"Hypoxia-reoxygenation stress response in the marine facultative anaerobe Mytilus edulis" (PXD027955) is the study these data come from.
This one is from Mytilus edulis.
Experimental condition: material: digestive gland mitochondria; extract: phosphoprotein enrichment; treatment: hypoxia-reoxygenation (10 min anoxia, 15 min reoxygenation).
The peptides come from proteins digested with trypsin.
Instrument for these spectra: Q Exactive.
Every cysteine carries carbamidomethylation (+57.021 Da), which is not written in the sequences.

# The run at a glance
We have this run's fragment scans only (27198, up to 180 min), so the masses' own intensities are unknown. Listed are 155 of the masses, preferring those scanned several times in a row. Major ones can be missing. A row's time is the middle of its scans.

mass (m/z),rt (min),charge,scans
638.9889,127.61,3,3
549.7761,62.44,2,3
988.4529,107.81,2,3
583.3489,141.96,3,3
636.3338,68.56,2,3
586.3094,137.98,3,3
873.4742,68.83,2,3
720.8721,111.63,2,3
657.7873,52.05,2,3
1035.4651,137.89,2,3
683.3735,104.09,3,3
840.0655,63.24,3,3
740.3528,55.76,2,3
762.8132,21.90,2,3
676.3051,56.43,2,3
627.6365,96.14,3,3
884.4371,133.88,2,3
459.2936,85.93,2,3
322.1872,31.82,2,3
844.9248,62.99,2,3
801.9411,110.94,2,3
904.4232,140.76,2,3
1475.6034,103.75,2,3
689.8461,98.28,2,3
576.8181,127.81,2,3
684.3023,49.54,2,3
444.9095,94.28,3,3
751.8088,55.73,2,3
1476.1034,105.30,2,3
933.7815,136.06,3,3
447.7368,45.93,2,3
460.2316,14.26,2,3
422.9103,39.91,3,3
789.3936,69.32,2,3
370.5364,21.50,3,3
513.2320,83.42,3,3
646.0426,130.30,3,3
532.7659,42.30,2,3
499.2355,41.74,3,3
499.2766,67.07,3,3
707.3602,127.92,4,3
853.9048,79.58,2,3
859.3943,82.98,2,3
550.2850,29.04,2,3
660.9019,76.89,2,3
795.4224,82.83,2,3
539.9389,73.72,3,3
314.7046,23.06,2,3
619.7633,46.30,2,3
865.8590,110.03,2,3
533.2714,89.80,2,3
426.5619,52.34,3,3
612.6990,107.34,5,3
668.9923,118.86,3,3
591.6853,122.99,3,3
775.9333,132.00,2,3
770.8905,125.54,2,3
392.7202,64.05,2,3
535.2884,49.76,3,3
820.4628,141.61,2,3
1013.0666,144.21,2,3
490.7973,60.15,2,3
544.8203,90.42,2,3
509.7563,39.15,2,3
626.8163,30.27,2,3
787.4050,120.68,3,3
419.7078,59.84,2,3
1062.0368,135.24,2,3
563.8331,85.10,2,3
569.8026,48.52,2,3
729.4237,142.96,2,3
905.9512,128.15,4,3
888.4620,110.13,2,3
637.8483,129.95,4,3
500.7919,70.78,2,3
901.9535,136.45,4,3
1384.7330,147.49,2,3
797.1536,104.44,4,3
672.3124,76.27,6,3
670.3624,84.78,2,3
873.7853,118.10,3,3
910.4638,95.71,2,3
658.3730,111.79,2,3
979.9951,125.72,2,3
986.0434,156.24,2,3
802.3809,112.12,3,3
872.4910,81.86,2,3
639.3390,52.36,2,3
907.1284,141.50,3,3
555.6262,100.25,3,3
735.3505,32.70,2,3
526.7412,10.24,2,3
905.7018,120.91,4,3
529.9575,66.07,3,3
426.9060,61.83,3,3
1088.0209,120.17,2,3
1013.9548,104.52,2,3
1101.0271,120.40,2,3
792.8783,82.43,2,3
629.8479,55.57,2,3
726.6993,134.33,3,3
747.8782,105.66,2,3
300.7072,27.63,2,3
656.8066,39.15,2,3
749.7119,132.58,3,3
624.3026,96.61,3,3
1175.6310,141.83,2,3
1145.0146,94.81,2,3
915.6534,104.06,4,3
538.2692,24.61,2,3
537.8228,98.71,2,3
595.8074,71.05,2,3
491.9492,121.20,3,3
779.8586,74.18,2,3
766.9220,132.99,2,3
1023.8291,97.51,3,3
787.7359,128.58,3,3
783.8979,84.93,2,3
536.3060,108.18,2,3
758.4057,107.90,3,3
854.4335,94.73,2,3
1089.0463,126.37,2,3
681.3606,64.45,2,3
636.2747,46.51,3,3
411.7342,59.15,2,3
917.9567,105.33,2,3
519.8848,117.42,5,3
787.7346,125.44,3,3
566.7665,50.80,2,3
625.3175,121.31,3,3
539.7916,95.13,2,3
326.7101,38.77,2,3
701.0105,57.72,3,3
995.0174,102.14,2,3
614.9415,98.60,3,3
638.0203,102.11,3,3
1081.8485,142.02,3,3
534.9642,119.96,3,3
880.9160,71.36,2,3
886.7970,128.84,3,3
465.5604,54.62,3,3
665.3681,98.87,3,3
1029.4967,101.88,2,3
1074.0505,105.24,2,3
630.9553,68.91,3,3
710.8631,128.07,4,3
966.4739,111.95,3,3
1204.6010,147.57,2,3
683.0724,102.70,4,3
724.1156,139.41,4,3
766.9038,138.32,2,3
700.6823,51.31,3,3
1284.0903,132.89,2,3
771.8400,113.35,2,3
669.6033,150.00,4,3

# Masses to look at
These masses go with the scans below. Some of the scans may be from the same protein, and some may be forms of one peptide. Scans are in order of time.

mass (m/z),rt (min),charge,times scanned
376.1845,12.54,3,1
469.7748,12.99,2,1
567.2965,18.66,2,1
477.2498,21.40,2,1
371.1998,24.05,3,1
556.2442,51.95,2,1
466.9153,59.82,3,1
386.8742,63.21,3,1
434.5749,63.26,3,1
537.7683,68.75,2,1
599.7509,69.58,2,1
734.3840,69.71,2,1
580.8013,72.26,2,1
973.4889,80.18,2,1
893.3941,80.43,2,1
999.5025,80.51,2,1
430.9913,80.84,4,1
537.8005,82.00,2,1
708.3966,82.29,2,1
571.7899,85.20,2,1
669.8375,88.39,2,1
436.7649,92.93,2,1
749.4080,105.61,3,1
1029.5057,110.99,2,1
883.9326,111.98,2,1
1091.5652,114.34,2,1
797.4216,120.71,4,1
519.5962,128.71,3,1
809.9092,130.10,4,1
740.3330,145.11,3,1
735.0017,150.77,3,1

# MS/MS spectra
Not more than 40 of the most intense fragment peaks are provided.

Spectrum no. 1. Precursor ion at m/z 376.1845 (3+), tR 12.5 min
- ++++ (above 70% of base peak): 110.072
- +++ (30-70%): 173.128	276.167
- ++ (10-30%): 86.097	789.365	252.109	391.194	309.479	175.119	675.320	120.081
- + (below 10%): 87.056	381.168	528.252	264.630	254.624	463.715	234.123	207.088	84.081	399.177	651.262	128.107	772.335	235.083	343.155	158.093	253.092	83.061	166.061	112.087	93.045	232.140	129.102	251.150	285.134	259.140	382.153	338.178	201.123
Fragment assignments: {"86.097": "imm. L/I", "87.056": "imm. N", "110.072": "imm. H", "112.087": "imm. R-NH3", "120.081": "imm. F", "158.093": "y1-NH3", "173.128": "a2", "175.119": "y1", "201.123": "b2", "251.150": "int. LH", "252.109": "int. HN", "253.092": "int. HD", "259.140": "y2-NH3", "264.630": "y4²⁺", "276.167": "y2", "285.134": "int. FH", "309.479": "y7³⁺", "391.194": "y3", "399.177": "int. HNF", "463.715": "y7²⁺", "528.252": "y4", "675.320": "y5", "772.335": "y6-NH3", "789.365": "y6"}
Top hit: SLHNFHDTR - secure
From: Septin (MEDL_22122, A0A8S3RF37)

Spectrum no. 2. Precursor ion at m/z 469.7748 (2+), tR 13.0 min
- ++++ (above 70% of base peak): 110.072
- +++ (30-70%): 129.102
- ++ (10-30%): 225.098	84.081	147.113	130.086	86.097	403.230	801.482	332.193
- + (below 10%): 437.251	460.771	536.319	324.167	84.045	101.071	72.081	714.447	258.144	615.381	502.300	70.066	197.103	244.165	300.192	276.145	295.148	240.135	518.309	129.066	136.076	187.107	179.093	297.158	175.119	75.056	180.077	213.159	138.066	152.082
Fragment assignments: {"72.081": "imm. V", "84.045": "imm. Q-NH3", "84.081": "imm. K-NH3", "86.097": "imm. L/I", "101.071": "imm. Q", "110.072": "imm. H", "129.066": "int. AG", "129.102": "y1-H2O", "130.086": "y1-NH3", "147.113": "y1", "187.107": "int. SV", "197.103": "a2", "213.159": "int. VL", "225.098": "b2", "258.144": "y2-NH3", "300.192": "int. SVL", "324.167": "b3", "332.193": "y3", "403.230": "y4", "437.251": "b4", "460.771": "p-H2O²⁺", "502.300": "y5", "518.309": "b5-H2O", "536.319": "b5", "615.381": "y6", "714.447": "y7", "801.482": "y8"}
Top hit: HSVLVAGQK - secure
From: Hepatocyte growth factor receptor (MEDL_10144, A0A8S3QNN8)

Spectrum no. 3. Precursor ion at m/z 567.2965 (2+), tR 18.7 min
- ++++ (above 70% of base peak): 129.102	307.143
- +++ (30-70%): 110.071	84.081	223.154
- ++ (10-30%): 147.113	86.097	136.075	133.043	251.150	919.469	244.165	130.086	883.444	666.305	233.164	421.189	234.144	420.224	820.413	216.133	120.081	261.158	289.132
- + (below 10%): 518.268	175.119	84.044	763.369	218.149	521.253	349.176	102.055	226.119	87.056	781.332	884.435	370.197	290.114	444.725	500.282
Fragment assignments: {"84.081": "imm. K-NH3", "86.097": "imm. L/I", "110.071": "imm. H", "129.102": "y1-H2O", "130.086": "y1-NH3", "136.075": "imm. Y", "147.113": "y1", "218.149": "y2", "223.154": "a2", "251.150": "b2", "370.197": "b3-H2O", "518.268": "y4", "883.444": "y7"}
Top hit: HIHLDYHAK - secure
From: Isocitrate dehydrogenase [NAD] subunit, mitochondrial (MEDL_6289, A0A8S3Q4Y3)

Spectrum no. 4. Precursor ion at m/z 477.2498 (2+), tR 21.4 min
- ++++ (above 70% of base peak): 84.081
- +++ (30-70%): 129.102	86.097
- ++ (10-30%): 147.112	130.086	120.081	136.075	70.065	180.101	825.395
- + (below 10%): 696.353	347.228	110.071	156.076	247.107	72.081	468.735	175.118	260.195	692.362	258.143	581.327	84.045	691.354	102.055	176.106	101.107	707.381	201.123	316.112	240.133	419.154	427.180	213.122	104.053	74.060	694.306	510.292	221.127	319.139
Fragment assignments: {"84.045": "imm. E-H2O", "84.081": "imm. K-NH3", "86.097": "imm. L/I", "101.107": "a1", "102.055": "imm. E", "129.102": "y1-H2O", "130.086": "y1-NH3", "136.075": "imm. Y", "147.112": "y1", "240.133": "b2-H2O", "258.143": "b2", "260.195": "y2", "316.112": "int. EDA", "347.228": "y3", "427.180": "b4-NH3", "468.735": "p-NH3²⁺", "510.292": "y4", "581.327": "y5", "694.306": "b6", "696.353": "y6", "825.395": "y7"}
Top hit: KEDAYSLK - secure
From: BNIP3 (MEDL_51169, A0A8S3U989)

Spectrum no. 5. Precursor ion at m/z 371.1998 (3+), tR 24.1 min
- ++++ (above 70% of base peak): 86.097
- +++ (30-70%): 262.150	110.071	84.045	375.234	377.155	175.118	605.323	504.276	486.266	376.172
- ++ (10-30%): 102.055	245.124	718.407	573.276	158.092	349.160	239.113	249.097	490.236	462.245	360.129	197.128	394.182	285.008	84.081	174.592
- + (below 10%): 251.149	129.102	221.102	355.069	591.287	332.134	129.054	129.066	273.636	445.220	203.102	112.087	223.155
Fragment assignments: {"84.045": "imm. E-H2O", "86.097": "imm. L/I", "102.055": "imm. E", "110.071": "imm. H", "112.087": "imm. R-NH3", "158.092": "y1-NH3", "175.118": "y1", "223.155": "int. HL-CO", "239.113": "b2-H2O", "245.124": "y2-NH3", "251.149": "int. HL", "262.150": "y2", "375.234": "y3", "376.172": "b3-H2O", "377.155": "b3-NH3", "394.182": "b3", "486.266": "y4-H2O", "490.236": "b4-NH3", "504.276": "y4", "591.287": "b5-NH3", "605.323": "y5", "718.407": "y6"}
Top hit: QQHLTELSR - secure
From: Septin (MEDL_22122, A0A8S3RF37)

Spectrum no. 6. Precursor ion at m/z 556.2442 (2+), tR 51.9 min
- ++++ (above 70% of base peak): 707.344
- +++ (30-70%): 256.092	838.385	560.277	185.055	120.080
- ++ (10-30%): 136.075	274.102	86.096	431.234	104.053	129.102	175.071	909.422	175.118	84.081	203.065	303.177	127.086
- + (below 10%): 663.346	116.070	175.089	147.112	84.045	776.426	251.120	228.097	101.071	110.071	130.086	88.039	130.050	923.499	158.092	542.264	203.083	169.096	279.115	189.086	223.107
Fragment assignments: {"84.045": "imm. E-H2O", "88.039": "a1", "101.071": "imm. Q", "104.053": "imm. M", "120.080": "imm. F", "158.092": "y1-NH3", "175.071": "a2", "175.089": "int. AM-CO", "175.118": "y1", "185.055": "b2-H2O", "203.065": "b2", "203.083": "int. AM", "251.120": "int. MF-CO", "256.092": "b3-H2O", "274.102": "b3", "279.115": "int. MF", "303.177": "y3", "431.234": "y4", "542.264": "y5-H2O", "560.277": "y5", "707.344": "y6", "838.385": "y7", "909.422": "y8"}
Top hit: DSAMFEQGAR - secure
From: Isocitrate dehydrogenase [NAD] subunit, mitochondrial (MEDL_6289, A0A8S3Q4Y3)

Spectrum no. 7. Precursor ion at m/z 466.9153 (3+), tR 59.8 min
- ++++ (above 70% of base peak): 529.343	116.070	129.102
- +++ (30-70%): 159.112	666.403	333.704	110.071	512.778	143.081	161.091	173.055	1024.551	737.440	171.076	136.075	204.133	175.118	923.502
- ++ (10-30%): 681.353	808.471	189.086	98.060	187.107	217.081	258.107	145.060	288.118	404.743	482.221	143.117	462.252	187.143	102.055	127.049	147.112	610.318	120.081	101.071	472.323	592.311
Fragment assignments: {"110.071": "imm. H", "143.081": "int. AA", "159.112": "int. SV-CO", "161.091": "a2", "171.076": "b2-H2O", "175.118": "y1", "187.107": "int. SV", "189.086": "b2", "217.081": "int. TD", "258.107": "b3-H2O", "288.118": "int. TDA", "333.704": "y6²⁺", "404.743": "y8²⁺", "462.252": "y9²⁺", "472.323": "y4", "512.778": "y10²⁺", "529.343": "y5", "666.403": "y6", "737.440": "y7", "808.471": "y8", "923.502": "y9", "1024.551": "y10"}
Top hit: STSVTDAAHGALLR - secure
From: IolG (MEDL_37342, A0A8S3SU72)

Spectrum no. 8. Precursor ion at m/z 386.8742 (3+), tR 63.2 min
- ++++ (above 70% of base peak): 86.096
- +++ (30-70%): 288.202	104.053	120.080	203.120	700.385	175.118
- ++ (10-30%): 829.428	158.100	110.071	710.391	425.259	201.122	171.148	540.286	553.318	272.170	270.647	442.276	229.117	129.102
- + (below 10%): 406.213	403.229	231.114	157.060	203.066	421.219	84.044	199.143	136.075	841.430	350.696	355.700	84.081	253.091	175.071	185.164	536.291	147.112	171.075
Fragment assignments: {"84.044": "imm. E-H2O", "86.096": "imm. L/I", "104.053": "imm. M", "110.071": "imm. H", "120.080": "imm. F", "171.148": "int. VV-CO", "175.118": "y1", "199.143": "int. VV", "203.120": "a2", "229.117": "int. VE", "231.114": "b2", "288.202": "y2", "350.696": "y5²⁺", "406.213": "y6-H2O²⁺", "425.259": "y3", "536.291": "y4-NH3", "553.318": "y4", "700.385": "y5", "829.428": "y6"}
Top hit: MVVEFQHLR - secure
From: ATPeV0D (MEDL_29133, A0A8S3S0H0)
Likely also present: ISDMGLHDLR, charge 3, m/z 386.20; its peaks: b2 201.122, y3 403.229, y4 540.286, y6 710.391, y7 841.430

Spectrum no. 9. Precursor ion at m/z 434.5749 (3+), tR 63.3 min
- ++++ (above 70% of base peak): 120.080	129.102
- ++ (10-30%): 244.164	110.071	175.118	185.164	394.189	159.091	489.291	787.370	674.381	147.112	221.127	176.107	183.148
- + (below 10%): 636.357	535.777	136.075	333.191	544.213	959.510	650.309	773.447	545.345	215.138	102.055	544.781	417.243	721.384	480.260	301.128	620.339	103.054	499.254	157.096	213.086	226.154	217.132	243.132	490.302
Fragment assignments: {"102.055": "imm. E", "175.118": "y1", "185.164": "a2", "417.243": "y3", "480.260": "y8²⁺", "535.777": "y9-H2O²⁺", "544.781": "y9²⁺", "545.345": "y4", "674.381": "y5", "773.447": "y6", "959.510": "y8"}
Top hit: VLEGEVEKLER selected as M+1 - secure
From: Transforming acidic coiled-coil-containing protein 1 (MEDL_64226, A0A8S3V5Q7)

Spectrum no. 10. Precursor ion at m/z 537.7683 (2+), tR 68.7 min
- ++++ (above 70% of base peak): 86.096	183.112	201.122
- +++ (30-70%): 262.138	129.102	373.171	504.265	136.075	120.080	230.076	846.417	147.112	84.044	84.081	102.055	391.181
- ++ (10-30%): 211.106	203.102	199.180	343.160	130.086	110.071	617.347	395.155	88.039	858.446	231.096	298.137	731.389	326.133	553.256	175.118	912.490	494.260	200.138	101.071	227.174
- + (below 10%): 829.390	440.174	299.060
Fragment assignments: {"84.044": "imm. E-H2O", "84.081": "imm. K-NH3", "86.096": "imm. L/I", "88.039": "imm. D", "102.055": "a1", "129.102": "y1-H2O", "130.086": "y1-NH3", "147.112": "y1", "199.180": "int. LL-CO", "201.122": "a2", "211.106": "b2-H2O", "227.174": "int. LL", "230.076": "int. DN", "262.138": "y2", "326.133": "b3-H2O", "343.160": "int. DNL", "373.171": "y3-H2O", "391.181": "y3", "440.174": "b4-H2O", "504.265": "y4", "553.256": "b5-H2O", "617.347": "y5", "731.389": "y6", "829.390": "y7-NH3", "846.417": "y7"}
Top hit: EVDNLLEDK - secure
From: IolG (MEDL_37342, A0A8S3SU72)

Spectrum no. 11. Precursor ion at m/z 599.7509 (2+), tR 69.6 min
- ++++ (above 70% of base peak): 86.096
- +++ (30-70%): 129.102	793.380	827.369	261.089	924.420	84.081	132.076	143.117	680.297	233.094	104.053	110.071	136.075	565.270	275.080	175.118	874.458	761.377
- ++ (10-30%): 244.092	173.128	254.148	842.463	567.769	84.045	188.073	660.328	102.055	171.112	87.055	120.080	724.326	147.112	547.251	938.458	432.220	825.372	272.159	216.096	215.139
Fragment assignments: {"84.045": "imm. E-H2O", "86.096": "imm. L/I", "87.055": "a1", "102.055": "imm. E", "104.053": "imm. M", "120.080": "imm. F", "175.118": "y1", "275.080": "b2", "565.270": "y4", "680.297": "y5", "793.380": "y6", "924.420": "y7"}
Top hit: NCMLDENFR - secure
From: Hepatocyte growth factor receptor (MEDL_10144, A0A8S3QNN8)

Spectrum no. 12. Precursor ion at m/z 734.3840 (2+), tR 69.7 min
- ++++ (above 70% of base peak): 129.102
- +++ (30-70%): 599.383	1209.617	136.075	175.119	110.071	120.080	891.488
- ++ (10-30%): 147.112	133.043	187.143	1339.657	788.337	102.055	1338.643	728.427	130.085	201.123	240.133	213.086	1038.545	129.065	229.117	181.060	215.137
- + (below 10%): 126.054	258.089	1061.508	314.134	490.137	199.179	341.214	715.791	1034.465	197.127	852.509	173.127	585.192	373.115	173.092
Fragment assignments: {"102.055": "imm. E", "120.080": "imm. F", "136.075": "imm. Y", "175.119": "y1", "240.133": "b2-H2O", "599.383": "y5", "728.427": "y6", "891.488": "y7", "1038.545": "y8", "1209.617": "y10", "1338.643": "y11", "1339.657": "y11 isotope"}
Top hit: KEGNFYEPTLIR selected as M+1 - secure
From: Succinate-semialdehyde dehydrogenase (MEDL_68532, A0A8S3VKT0)

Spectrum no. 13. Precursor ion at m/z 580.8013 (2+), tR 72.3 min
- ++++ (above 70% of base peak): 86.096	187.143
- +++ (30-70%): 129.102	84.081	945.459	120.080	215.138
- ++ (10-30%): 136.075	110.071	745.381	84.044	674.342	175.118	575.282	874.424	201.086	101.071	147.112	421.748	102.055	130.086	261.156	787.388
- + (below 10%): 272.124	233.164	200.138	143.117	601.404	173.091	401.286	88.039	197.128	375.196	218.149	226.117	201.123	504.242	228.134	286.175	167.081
Fragment assignments: no assignments
Top hit: no confident match

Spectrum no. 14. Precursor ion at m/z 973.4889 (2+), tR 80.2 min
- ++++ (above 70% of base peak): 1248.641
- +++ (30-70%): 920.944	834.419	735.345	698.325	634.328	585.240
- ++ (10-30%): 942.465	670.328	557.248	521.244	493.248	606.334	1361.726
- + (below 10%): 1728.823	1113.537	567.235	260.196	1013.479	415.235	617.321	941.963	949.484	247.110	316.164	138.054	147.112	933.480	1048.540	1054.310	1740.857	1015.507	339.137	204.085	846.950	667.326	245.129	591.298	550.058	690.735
Fragment assignments: {"147.112": "y1", "245.129": "int. PF", "247.110": "b2", "260.196": "y2", "316.164": "int. PFA", "339.137": "int. NSH", "415.235": "int. PFAV", "521.244": "b5-CH4SO", "557.248": "a5", "567.235": "b5-H2O", "585.240": "b5", "591.298": "y5", "634.328": "b6-CH4SO", "670.328": "a6", "698.325": "b6", "735.345": "y7", "834.419": "y8", "933.480": "y9", "949.484": "b9-CH4SO", "1013.479": "b9", "1248.641": "y12", "1361.726": "y13"}
Top hit: VM[Oxidation]NSHLPFAVVGSSDEIK - secure
From: Septin (MEDL_22122, A0A8S3RF37)

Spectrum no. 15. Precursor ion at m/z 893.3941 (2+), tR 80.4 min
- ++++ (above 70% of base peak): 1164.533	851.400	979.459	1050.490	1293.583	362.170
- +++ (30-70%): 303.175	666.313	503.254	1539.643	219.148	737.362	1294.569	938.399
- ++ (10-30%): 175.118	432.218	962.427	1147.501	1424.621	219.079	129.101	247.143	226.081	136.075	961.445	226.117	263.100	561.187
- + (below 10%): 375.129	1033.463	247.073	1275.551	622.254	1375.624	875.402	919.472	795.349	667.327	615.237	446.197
Fragment assignments: {"136.075": "imm. Y", "175.118": "y1", "219.079": "int. DM-CO", "219.148": "a2", "247.073": "int. DM", "247.143": "b2", "263.100": "int. FD", "303.175": "y2", "362.170": "b3", "375.129": "int. MEN", "432.218": "y3", "503.254": "y4", "622.254": "b5", "666.313": "y5", "737.362": "y6", "851.400": "y7", "961.445": "y8-H2O", "962.427": "y8-NH3", "979.459": "y8", "1033.463": "y9-NH3", "1050.490": "y9", "1147.501": "y10-NH3", "1164.533": "y10", "1275.551": "y11-H2O", "1293.583": "y11", "1424.621": "y12", "1539.643": "y13"}
Top hit: VFDMENAQNAYAEQR - secure
From: Hepatocyte growth factor receptor (MEDL_10144, A0A8S3QNN8)

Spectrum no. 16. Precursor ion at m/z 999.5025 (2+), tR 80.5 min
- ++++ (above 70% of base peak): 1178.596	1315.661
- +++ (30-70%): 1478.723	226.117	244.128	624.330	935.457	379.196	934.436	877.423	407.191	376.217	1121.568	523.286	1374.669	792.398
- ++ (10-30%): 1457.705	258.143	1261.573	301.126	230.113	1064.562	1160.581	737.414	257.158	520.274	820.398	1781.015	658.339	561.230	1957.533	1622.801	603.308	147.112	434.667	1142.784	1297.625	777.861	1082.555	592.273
Fragment assignments: {"147.112": "y1", "226.117": "b3-H2O", "230.113": "int. TQ", "244.128": "b3", "257.158": "y2-H2O", "258.143": "y2-NH3", "301.126": "int. YH", "376.217": "y3", "379.196": "a4", "407.191": "b4", "520.274": "b5", "523.286": "y4", "624.330": "y5", "658.339": "y12²⁺", "737.414": "y6", "792.398": "a7", "820.398": "b7", "877.423": "b8", "934.436": "b9", "1064.562": "y9", "1121.568": "y10", "1160.581": "y11-H2O", "1178.596": "y11", "1261.573": "b12", "1315.661": "y12", "1374.669": "b13", "1457.705": "b14-H2O", "1478.723": "y13", "1622.801": "b15"}
Top hit: GSVYIYHGGPTELTFTQK - secure
From: Integrin alpha second immunoglobulin-like domain-containing protein (MEDL_62711, A0A8S3UYC4)

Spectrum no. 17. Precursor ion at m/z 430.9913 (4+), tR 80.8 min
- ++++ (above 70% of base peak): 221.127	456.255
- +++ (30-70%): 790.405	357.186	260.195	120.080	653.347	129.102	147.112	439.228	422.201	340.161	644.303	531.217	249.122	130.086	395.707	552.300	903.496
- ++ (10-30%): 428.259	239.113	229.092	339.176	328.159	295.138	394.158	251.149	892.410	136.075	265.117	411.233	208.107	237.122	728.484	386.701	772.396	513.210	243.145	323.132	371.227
Fragment assignments: {"120.080": "imm. F", "129.102": "y1-H2O", "130.086": "y1-NH3", "136.075": "imm. Y", "147.112": "y1", "221.127": "int. TF-CO", "229.092": "int. NN", "237.122": "int. TY-CO", "239.113": "int. HT", "243.145": "b2", "249.122": "int. TF", "251.149": "int. IH", "260.195": "y2", "265.117": "int. TY", "328.159": "int. NNV", "339.176": "b3-H2O", "340.161": "b3-NH3", "357.186": "b3", "371.227": "y3-H2O", "386.701": "y6-H2O²⁺", "394.158": "int. TYE", "395.707": "y6²⁺", "428.259": "a4", "439.228": "b4-NH3", "456.255": "b4", "531.217": "int. HTYE", "552.300": "y4", "653.347": "y5", "772.396": "y6-H2O", "790.405": "y6", "903.496": "y7"}
Top hit: KNNVLTFIHTYEIK selected as M+1 - secure
From: Integrin alpha second immunoglobulin-like domain-containing protein (MEDL_62711, A0A8S3UYC4)

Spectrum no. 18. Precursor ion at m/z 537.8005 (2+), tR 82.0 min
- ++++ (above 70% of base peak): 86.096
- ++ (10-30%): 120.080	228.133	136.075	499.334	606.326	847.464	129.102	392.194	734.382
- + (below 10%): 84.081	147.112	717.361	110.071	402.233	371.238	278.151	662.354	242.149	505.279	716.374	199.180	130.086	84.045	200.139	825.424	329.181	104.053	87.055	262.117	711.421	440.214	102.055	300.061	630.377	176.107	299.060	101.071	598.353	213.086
Fragment assignments: {"84.045": "imm. Q-NH3", "84.081": "imm. K-NH3", "86.096": "imm. L/I", "87.055": "a2", "101.071": "imm. Q", "104.053": "imm. M", "129.102": "y1-H2O", "130.086": "y1-NH3", "147.112": "y1", "200.139": "a3", "228.133": "b3", "242.149": "int. LQ", "278.151": "y2", "329.181": "int. TLN", "392.194": "y3", "505.279": "y4", "606.326": "y5", "716.374": "y6-H2O", "717.361": "y6-NH3", "734.382": "y6", "847.464": "y7"}
Top hit: GGILQTLNMK - secure
From: Isocitrate dehydrogenase [NAD] subunit, mitochondrial (MEDL_6289, A0A8S3Q4Y3)

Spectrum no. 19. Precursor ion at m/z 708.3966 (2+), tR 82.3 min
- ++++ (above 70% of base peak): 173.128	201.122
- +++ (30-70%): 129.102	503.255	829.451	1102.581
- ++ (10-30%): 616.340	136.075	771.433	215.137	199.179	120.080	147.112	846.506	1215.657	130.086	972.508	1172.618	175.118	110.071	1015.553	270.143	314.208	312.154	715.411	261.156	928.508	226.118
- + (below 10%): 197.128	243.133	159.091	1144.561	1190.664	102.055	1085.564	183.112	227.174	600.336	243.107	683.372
Fragment assignments: {"129.102": "y1-H2O", "130.086": "y1-NH3", "147.112": "y1", "173.128": "a2", "183.112": "b2-H2O", "199.179": "int. IL-CO", "201.122": "b2", "227.174": "int. IL", "243.107": "int. NQ", "261.156": "y2", "314.208": "b3", "503.255": "y4", "616.340": "y5", "683.372": "b7-H2O", "715.411": "y6", "829.451": "y7", "928.508": "y8", "1015.553": "y9", "1085.564": "y10-NH3", "1102.581": "y10", "1215.657": "y11"}
Top hit: SILSSVNVINQNK - secure
From: Hepatocyte growth factor receptor (MEDL_10144, A0A8S3QNN8)

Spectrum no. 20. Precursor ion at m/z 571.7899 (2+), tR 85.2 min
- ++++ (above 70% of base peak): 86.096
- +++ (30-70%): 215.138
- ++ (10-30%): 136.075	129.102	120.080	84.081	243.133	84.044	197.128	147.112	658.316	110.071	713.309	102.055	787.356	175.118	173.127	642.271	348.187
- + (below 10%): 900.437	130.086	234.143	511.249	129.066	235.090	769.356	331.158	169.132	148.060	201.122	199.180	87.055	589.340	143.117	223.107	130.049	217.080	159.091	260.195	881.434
Fragment assignments: {"84.044": "imm. E-H2O", "84.081": "imm. K-NH3", "86.096": "imm. L/I", "87.055": "imm. N", "102.055": "a1", "120.080": "imm. F", "129.102": "y1-H2O", "130.086": "y1-NH3", "136.075": "imm. Y", "147.112": "y1", "215.138": "a2", "234.143": "y2", "243.133": "b2", "331.158": "y3-NH3", "348.187": "y3", "511.249": "y4", "658.316": "y5", "787.356": "y6", "900.437": "y7"}
Top hit: EILEFYNSK - secure
From: Sodium/hydrogen exchanger (MEDL_34014, A0A8S3SG09)

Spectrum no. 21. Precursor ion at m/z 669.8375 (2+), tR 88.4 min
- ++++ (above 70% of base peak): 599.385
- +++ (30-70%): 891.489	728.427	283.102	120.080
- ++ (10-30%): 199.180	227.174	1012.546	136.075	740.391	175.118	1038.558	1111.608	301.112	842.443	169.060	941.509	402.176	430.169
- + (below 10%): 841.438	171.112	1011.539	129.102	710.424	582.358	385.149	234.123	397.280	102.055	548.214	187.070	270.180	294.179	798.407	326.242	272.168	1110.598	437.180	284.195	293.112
Fragment assignments: {"102.055": "a1", "120.080": "imm. F", "136.075": "imm. Y", "169.060": "b2-H2O", "175.118": "y1", "187.070": "b2", "283.102": "b3-H2O", "293.112": "int. YE", "301.112": "b3", "430.169": "b4-H2O", "582.358": "y5-NH3", "599.385": "y5", "710.424": "y6-H2O", "728.427": "y6", "891.489": "y7", "1038.558": "y8"}
Top hit: EGNFYEPTLIR - secure
From: Succinate-semialdehyde dehydrogenase (MEDL_68532, A0A8S3VKT0)
Likely also present: LIVAVTPEEIPR, charge 2, m/z 668.89; its peaks: b2 227.174, y2 272.168, b3 326.242, b4 397.280, y6 740.391, y7 841.438, y9 1011.539

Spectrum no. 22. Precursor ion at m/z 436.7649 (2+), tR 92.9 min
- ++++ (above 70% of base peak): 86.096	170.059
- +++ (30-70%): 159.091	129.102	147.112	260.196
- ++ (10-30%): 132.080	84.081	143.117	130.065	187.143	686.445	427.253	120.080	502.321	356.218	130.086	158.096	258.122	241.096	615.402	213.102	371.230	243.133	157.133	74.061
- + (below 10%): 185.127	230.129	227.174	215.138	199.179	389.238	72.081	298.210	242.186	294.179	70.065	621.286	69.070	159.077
Fragment assignments: {"84.081": "imm. K-NH3", "86.096": "imm. L/I", "129.102": "y1-H2O", "130.086": "y1-NH3", "147.112": "y1", "157.133": "int. AI-CO", "159.091": "imm. W", "185.127": "int. AI", "199.179": "int. II-CO", "215.138": "int. IE-CO", "227.174": "int. II", "230.129": "a2", "242.186": "y2-H2O", "243.133": "int. IE", "258.122": "b2", "260.196": "y2", "298.210": "int. AII", "356.218": "int. IIE", "371.230": "y3-H2O", "389.238": "y3", "427.253": "int. AIIE", "502.321": "y4", "615.402": "y5", "686.445": "y6"}
Top hit: WAIIEIK - secure
From: Integrin alpha second immunoglobulin-like domain-containing protein (MEDL_62711, A0A8S3UYC4)

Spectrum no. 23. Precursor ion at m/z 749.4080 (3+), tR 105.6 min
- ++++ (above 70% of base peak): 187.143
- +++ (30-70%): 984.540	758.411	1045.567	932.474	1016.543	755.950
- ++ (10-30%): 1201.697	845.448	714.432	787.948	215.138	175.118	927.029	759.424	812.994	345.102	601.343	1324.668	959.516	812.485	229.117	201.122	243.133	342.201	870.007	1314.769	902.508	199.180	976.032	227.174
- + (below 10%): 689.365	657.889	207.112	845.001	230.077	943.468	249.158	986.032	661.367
Fragment assignments: no assignments
Top hit: no peptide assigned

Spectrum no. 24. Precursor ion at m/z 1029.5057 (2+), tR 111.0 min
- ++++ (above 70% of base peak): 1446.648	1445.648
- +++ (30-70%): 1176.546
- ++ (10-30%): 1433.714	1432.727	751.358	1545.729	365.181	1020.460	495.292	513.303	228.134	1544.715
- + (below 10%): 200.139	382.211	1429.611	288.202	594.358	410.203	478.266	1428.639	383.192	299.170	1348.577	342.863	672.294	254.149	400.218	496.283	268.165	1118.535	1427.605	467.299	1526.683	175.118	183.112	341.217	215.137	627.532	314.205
Fragment assignments: {"175.118": "y1", "200.139": "a2", "215.137": "int. TL", "228.134": "b2", "254.149": "int. VPG", "288.202": "y2", "299.170": "b3", "314.205": "int. TLV", "382.211": "b4-H2O", "383.192": "b4-NH3", "400.218": "b4", "495.292": "b5-H2O", "513.303": "b5", "594.358": "b6-H2O", "751.358": "y6", "1020.460": "y9", "1176.546": "y11", "1445.648": "y14", "1446.648": "y14 isotope", "1544.715": "y15", "1545.729": "y15 isotope"}
Top hit: QVATLVPGDGVGPDMMNSLR selected as M+1 - secure
From: Isocitrate dehydrogenase [NAD] subunit, mitochondrial (MEDL_6289, A0A8S3Q4Y3)

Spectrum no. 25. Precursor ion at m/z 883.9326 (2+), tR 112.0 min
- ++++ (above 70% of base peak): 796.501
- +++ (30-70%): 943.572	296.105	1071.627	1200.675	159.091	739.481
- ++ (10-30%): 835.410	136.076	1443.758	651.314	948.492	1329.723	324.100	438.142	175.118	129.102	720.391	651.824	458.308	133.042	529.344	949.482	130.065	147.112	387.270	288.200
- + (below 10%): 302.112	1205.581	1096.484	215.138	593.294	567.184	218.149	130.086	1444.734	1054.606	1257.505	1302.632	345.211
Fragment assignments: {"133.042": "a1", "136.076": "imm. Y", "175.118": "y1", "288.200": "y2", "296.105": "a2", "324.100": "b2", "387.270": "y3", "438.142": "b3", "458.308": "y4", "529.344": "y5", "567.184": "b4", "739.481": "y7", "796.501": "y8", "943.572": "y9", "1054.606": "y10-NH3", "1071.627": "y10", "1200.675": "y11", "1329.723": "y12", "1443.758": "y13"}
Top hit: CYNEEQFGPLAAVIR - secure
From: Succinate-semialdehyde dehydrogenase (MEDL_68532, A0A8S3VKT0)

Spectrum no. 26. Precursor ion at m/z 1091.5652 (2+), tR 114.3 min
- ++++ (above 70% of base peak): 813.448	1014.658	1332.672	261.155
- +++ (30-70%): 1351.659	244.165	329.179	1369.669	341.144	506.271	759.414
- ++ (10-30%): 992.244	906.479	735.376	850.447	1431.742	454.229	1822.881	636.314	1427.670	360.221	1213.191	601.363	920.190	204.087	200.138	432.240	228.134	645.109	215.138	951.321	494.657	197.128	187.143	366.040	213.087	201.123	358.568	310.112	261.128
Fragment assignments: {"187.143": "a2", "197.128": "b2-H2O", "200.138": "int. LN-CO", "201.123": "int. SL", "213.087": "int. PD", "215.138": "b2", "228.134": "int. LN", "261.155": "y2", "310.112": "int. N[Deamidated]GH", "329.179": "b3", "341.144": "int. PDQ", "360.221": "y3", "454.229": "int. LPDQ", "601.363": "y5", "813.448": "y7", "1332.672": "y12", "1351.659": "b13-H2O", "1369.669": "b13", "1431.742": "y13", "1822.881": "b17"}
Top hit: TLNLN[Deamidated]GHVGFDSLPDQLVNK - probable
From: Septin (MEDL_22122, A0A8S3RF37)

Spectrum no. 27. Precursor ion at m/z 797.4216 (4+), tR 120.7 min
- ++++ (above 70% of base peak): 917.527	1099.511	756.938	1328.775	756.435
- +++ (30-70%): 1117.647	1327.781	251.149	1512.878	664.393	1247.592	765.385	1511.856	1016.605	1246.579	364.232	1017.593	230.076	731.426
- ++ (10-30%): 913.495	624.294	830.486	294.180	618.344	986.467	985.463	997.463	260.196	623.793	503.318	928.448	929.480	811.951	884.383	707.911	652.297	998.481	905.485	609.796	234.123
Fragment assignments: {"251.149": "b2", "260.196": "y2", "364.232": "b3", "503.318": "y4", "618.344": "y5", "623.793": "b11²⁺", "624.294": "b11²⁺ isotope", "664.393": "y12²⁺", "707.911": "y13²⁺", "731.426": "y6", "756.435": "y14²⁺", "756.938": "y14²⁺ isotope", "765.385": "b7", "811.951": "y15-H2O²⁺", "913.495": "y17²⁺", "917.527": "y8", "928.448": "b8", "985.463": "b9", "986.467": "b9 isotope", "1099.511": "b10", "1117.647": "y10", "1246.579": "b11", "1247.592": "b11 isotope", "1327.781": "y12", "1328.775": "y12 isotope", "1511.856": "y14"}
Top hit: LHLQGTDYGNFLANEPSPLTVSVIDDKLK selected as M+2 - secure
From: ATPeV0D (MEDL_29133, A0A8S3S0H0)

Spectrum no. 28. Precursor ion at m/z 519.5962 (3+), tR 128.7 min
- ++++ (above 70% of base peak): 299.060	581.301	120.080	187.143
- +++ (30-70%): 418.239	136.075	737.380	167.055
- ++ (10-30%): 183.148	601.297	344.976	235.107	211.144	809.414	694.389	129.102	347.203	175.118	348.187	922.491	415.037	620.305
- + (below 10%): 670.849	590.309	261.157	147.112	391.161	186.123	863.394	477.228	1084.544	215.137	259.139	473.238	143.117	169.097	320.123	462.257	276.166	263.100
Fragment assignments: {"120.080": "imm. F", "136.075": "imm. Y", "175.118": "y1", "183.148": "int. PL-CO", "211.144": "int. PL", "235.107": "a2", "259.139": "y2-NH3", "261.157": "int. LF", "263.100": "b2", "276.166": "y2", "347.203": "y3", "391.161": "int. FQD", "418.239": "y4", "473.238": "b4", "581.301": "y5", "590.309": "y10-H2O²⁺", "601.297": "int. PLFQD", "620.305": "b5", "694.389": "y6", "809.414": "y7", "863.394": "b7", "1084.544": "y9"}
Top hit: FDPLFQDIYAATR - secure
From: IolG (MEDL_37342, A0A8S3SU72)

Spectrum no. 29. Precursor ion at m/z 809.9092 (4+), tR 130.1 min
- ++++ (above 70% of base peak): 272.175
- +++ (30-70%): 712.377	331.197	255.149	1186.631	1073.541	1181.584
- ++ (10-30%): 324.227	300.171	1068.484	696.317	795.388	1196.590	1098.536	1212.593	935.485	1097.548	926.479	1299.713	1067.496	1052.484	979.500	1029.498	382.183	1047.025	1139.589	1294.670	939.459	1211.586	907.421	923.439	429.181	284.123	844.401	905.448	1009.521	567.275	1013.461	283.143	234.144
Fragment assignments: {"234.144": "y2", "272.175": "a2", "300.171": "b2", "331.197": "y3", "712.377": "y6", "926.479": "y8", "979.500": "y26³⁺", "1013.461": "b9-NH3", "1047.025": "y18²⁺", "1073.541": "y9", "1186.631": "y10", "1196.590": "y21²⁺", "1299.713": "y11"}
Top hit: WIVDDSKDALANVQDEHLIFDVPFHPSK selected as M+1 - probable
From: IolG (MEDL_37342, A0A8S3SU72)

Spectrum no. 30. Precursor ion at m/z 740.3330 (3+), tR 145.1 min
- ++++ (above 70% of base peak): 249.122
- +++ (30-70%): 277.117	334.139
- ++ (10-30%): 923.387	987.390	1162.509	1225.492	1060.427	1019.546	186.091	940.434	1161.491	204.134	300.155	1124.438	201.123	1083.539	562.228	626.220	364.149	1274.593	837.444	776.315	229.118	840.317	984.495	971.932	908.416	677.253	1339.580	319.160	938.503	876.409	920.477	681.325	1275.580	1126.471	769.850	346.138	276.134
Fragment assignments: {"201.123": "int. SL", "204.134": "y2", "249.122": "a2", "276.134": "int. GAF", "277.117": "b2", "319.160": "y3", "334.139": "b3", "346.138": "int. FES-H2O", "364.149": "int. FES", "562.228": "y5-CH4SO", "626.220": "y5", "677.253": "y6-CH4SO", "681.325": "b12-H2O²⁺", "769.850": "y13²⁺", "840.317": "y7", "923.387": "y8-CH4SO", "971.932": "y17²⁺", "987.390": "y8", "1124.438": "y9", "1161.491": "y10-CH4SO", "1225.492": "y10"}
Top hit: FEGAFESLLTHFVDCM[Oxidation]DGK - secure
From: IolG (MEDL_37342, A0A8S3SU72)

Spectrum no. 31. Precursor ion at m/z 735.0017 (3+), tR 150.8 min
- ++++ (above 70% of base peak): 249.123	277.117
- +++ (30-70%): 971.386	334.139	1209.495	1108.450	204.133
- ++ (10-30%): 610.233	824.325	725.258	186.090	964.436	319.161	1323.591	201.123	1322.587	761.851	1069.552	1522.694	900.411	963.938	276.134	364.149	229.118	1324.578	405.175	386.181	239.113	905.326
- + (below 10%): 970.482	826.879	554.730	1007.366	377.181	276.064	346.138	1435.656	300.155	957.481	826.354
Relative to scan 30, this peptide measures about 15.99 Da lighter. Recurring here: scan 30's b2, b3, y2 and y3. Moved by the same mass: that scan's y5 to 610.233, y7 to 824.325, y8 to 971.386, y9 to 1108.450, y10 to 1209.495.
Fragment assignments: {"201.123": "int. SL", "204.133": "y2", "239.113": "int. TH", "249.123": "a2", "276.064": "int. DC", "276.134": "int. GAF", "277.117": "b2", "319.161": "y3", "334.139": "b3", "346.138": "int. FES-H2O", "364.149": "int. FES", "377.181": "a4", "386.181": "int. THF", "405.175": "b4", "554.730": "y9²⁺", "610.233": "y5", "725.258": "y6", "761.851": "y13²⁺", "824.325": "y7", "963.938": "y17²⁺", "964.436": "y17²⁺ isotope", "971.386": "y8", "1108.450": "y9", "1209.495": "y10", "1322.587": "y11", "1323.591": "y11 isotope", "1435.656": "y12", "1522.694": "y13"}
Top hit: FEGAFESLLTHFVDCMDGK - secure
From: IolG (MEDL_37342, A0A8S3SU72)

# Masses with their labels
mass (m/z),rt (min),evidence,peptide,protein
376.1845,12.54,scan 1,SLHNFHDTR,Septin (A0A8S3RF37)
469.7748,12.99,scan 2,HSVLVAGQK,Hepatocyte growth factor receptor (A0A8S3QNN8)
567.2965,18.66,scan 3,HIHLDYHAK,"Isocitrate dehydrogenase [NAD] subunit, mitochondrial (A0A8S3Q4Y3)"
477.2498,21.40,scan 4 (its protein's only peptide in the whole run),KEDAYSLK,BNIP3 (A0A8S3U989) (rests on one peptide)
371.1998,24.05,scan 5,QQHLTELSR,Septin (A0A8S3RF37)
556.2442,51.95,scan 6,DSAMFEQGAR,"Isocitrate dehydrogenase [NAD] subunit, mitochondrial (A0A8S3Q4Y3)"
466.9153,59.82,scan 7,STSVTDAAHGALLR,IolG (A0A8S3SU72)
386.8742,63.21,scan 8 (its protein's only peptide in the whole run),MVVEFQHLR,ATPeV0D (A0A8S3S0H0) (rests on one peptide)
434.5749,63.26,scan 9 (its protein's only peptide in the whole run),VLEGEVEKLER selected as M+1,Transforming acidic coiled-coil-containing protein 1 (A0A8S3V5Q7) (rests on one peptide)
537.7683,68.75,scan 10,EVDNLLEDK,IolG (A0A8S3SU72)
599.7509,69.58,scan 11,NCMLDENFR,Hepatocyte growth factor receptor (A0A8S3QNN8)
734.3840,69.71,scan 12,KEGNFYEPTLIR selected as M+1,Succinate-semialdehyde dehydrogenase (A0A8S3VKT0)
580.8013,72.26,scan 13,unknown,-
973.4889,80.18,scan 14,VM[Oxidation]NSHLPFAVVGSSDEIK,Septin (A0A8S3RF37)
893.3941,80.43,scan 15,VFDMENAQNAYAEQR,Hepatocyte growth factor receptor (A0A8S3QNN8)
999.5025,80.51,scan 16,GSVYIYHGGPTELTFTQK,Integrin alpha second immunoglobulin-like domain-containing protein (A0A8S3UYC4)
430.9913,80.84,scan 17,KNNVLTFIHTYEIK selected as M+1,Integrin alpha second immunoglobulin-like domain-containing protein (A0A8S3UYC4)
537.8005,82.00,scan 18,GGILQTLNMK,"Isocitrate dehydrogenase [NAD] subunit, mitochondrial (A0A8S3Q4Y3)"
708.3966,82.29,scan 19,SILSSVNVINQNK,Hepatocyte growth factor receptor (A0A8S3QNN8)
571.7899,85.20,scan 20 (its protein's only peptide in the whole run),EILEFYNSK,Sodium/hydrogen exchanger (A0A8S3SG09) (rests on one peptide)
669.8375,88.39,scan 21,EGNFYEPTLIR,Succinate-semialdehyde dehydrogenase (A0A8S3VKT0)
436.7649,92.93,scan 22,WAIIEIK,Integrin alpha second immunoglobulin-like domain-containing protein (A0A8S3UYC4)
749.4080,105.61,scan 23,unknown,-
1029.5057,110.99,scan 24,QVATLVPGDGVGPDMMNSLR selected as M+1,"Isocitrate dehydrogenase [NAD] subunit, mitochondrial (A0A8S3Q4Y3)"
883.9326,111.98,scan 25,CYNEEQFGPLAAVIR,Succinate-semialdehyde dehydrogenase (A0A8S3VKT0)
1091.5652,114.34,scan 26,TLNLN[Deamidated]GHVGFDSLPDQLVNK,Septin (A0A8S3RF37)
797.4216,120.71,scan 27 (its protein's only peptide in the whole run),LHLQGTDYGNFLANEPSPLTVSVIDDKLK selected as M+2,ATPeV0D (A0A8S3S0H0) (rests on one peptide)
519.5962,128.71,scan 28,FDPLFQDIYAATR,IolG (A0A8S3SU72)
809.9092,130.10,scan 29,WIVDDSKDALANVQDEHLIFDVPFHPSK selected as M+1,IolG (A0A8S3SU72)
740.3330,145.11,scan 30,FEGAFESLLTHFVDCM[Oxidation]DGK,IolG (A0A8S3SU72)
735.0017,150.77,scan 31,FEGAFESLLTHFVDCMDGK,IolG (A0A8S3SU72)

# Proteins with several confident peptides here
- Scans 1, 5, 14 and 26: 4 peptides of Septin (MEDL_22122, A0A8S3RF37). These scans cover residues 50-69, 138-146, 227-244 and 324-332 of its 411 residues.
- Scans 2, 11, 15 and 19: 4 peptides of Hepatocyte growth factor receptor (MEDL_10144, A0A8S3QNN8). These scans cover residues 427-439, 714-722, 1060-1074 and 1244-1252 of its 1426 residues.
- Scans 3, 6, 18 and 24: 4 peptides of Isocitrate dehydrogenase [NAD] subunit, mitochondrial (MEDL_6289, A0A8S3Q4Y3). These scans cover residues 51-70, 124-133, 301-310 and 337-345 of its 385 residues.
- Scans 7, 10, 28, 29, 30 and 31: 5 peptides of IolG (MEDL_37342, A0A8S3SU72). These scans cover residues 73-109, 172-184, 308-321 and 331-349 of its 381 residues.
- Scans 8 and 27: 2 peptides of ATPeV0D (MEDL_29133, A0A8S3S0H0). These scans cover residues 94-122 and 125-133 of its 321 residues.
- Scans 12, 21 and 25: 3 peptides of Succinate-semialdehyde dehydrogenase (MEDL_68532, A0A8S3VKT0). These scans cover residues 398-409 and 417-431 of its 519 residues.
- Scans 16, 17 and 22: 3 peptides of Integrin alpha second immunoglobulin-like domain-containing protein (MEDL_62711, A0A8S3UYC4). These scans cover residues 974-991, 1373-1386 and 1506-1512 of its 2659 residues.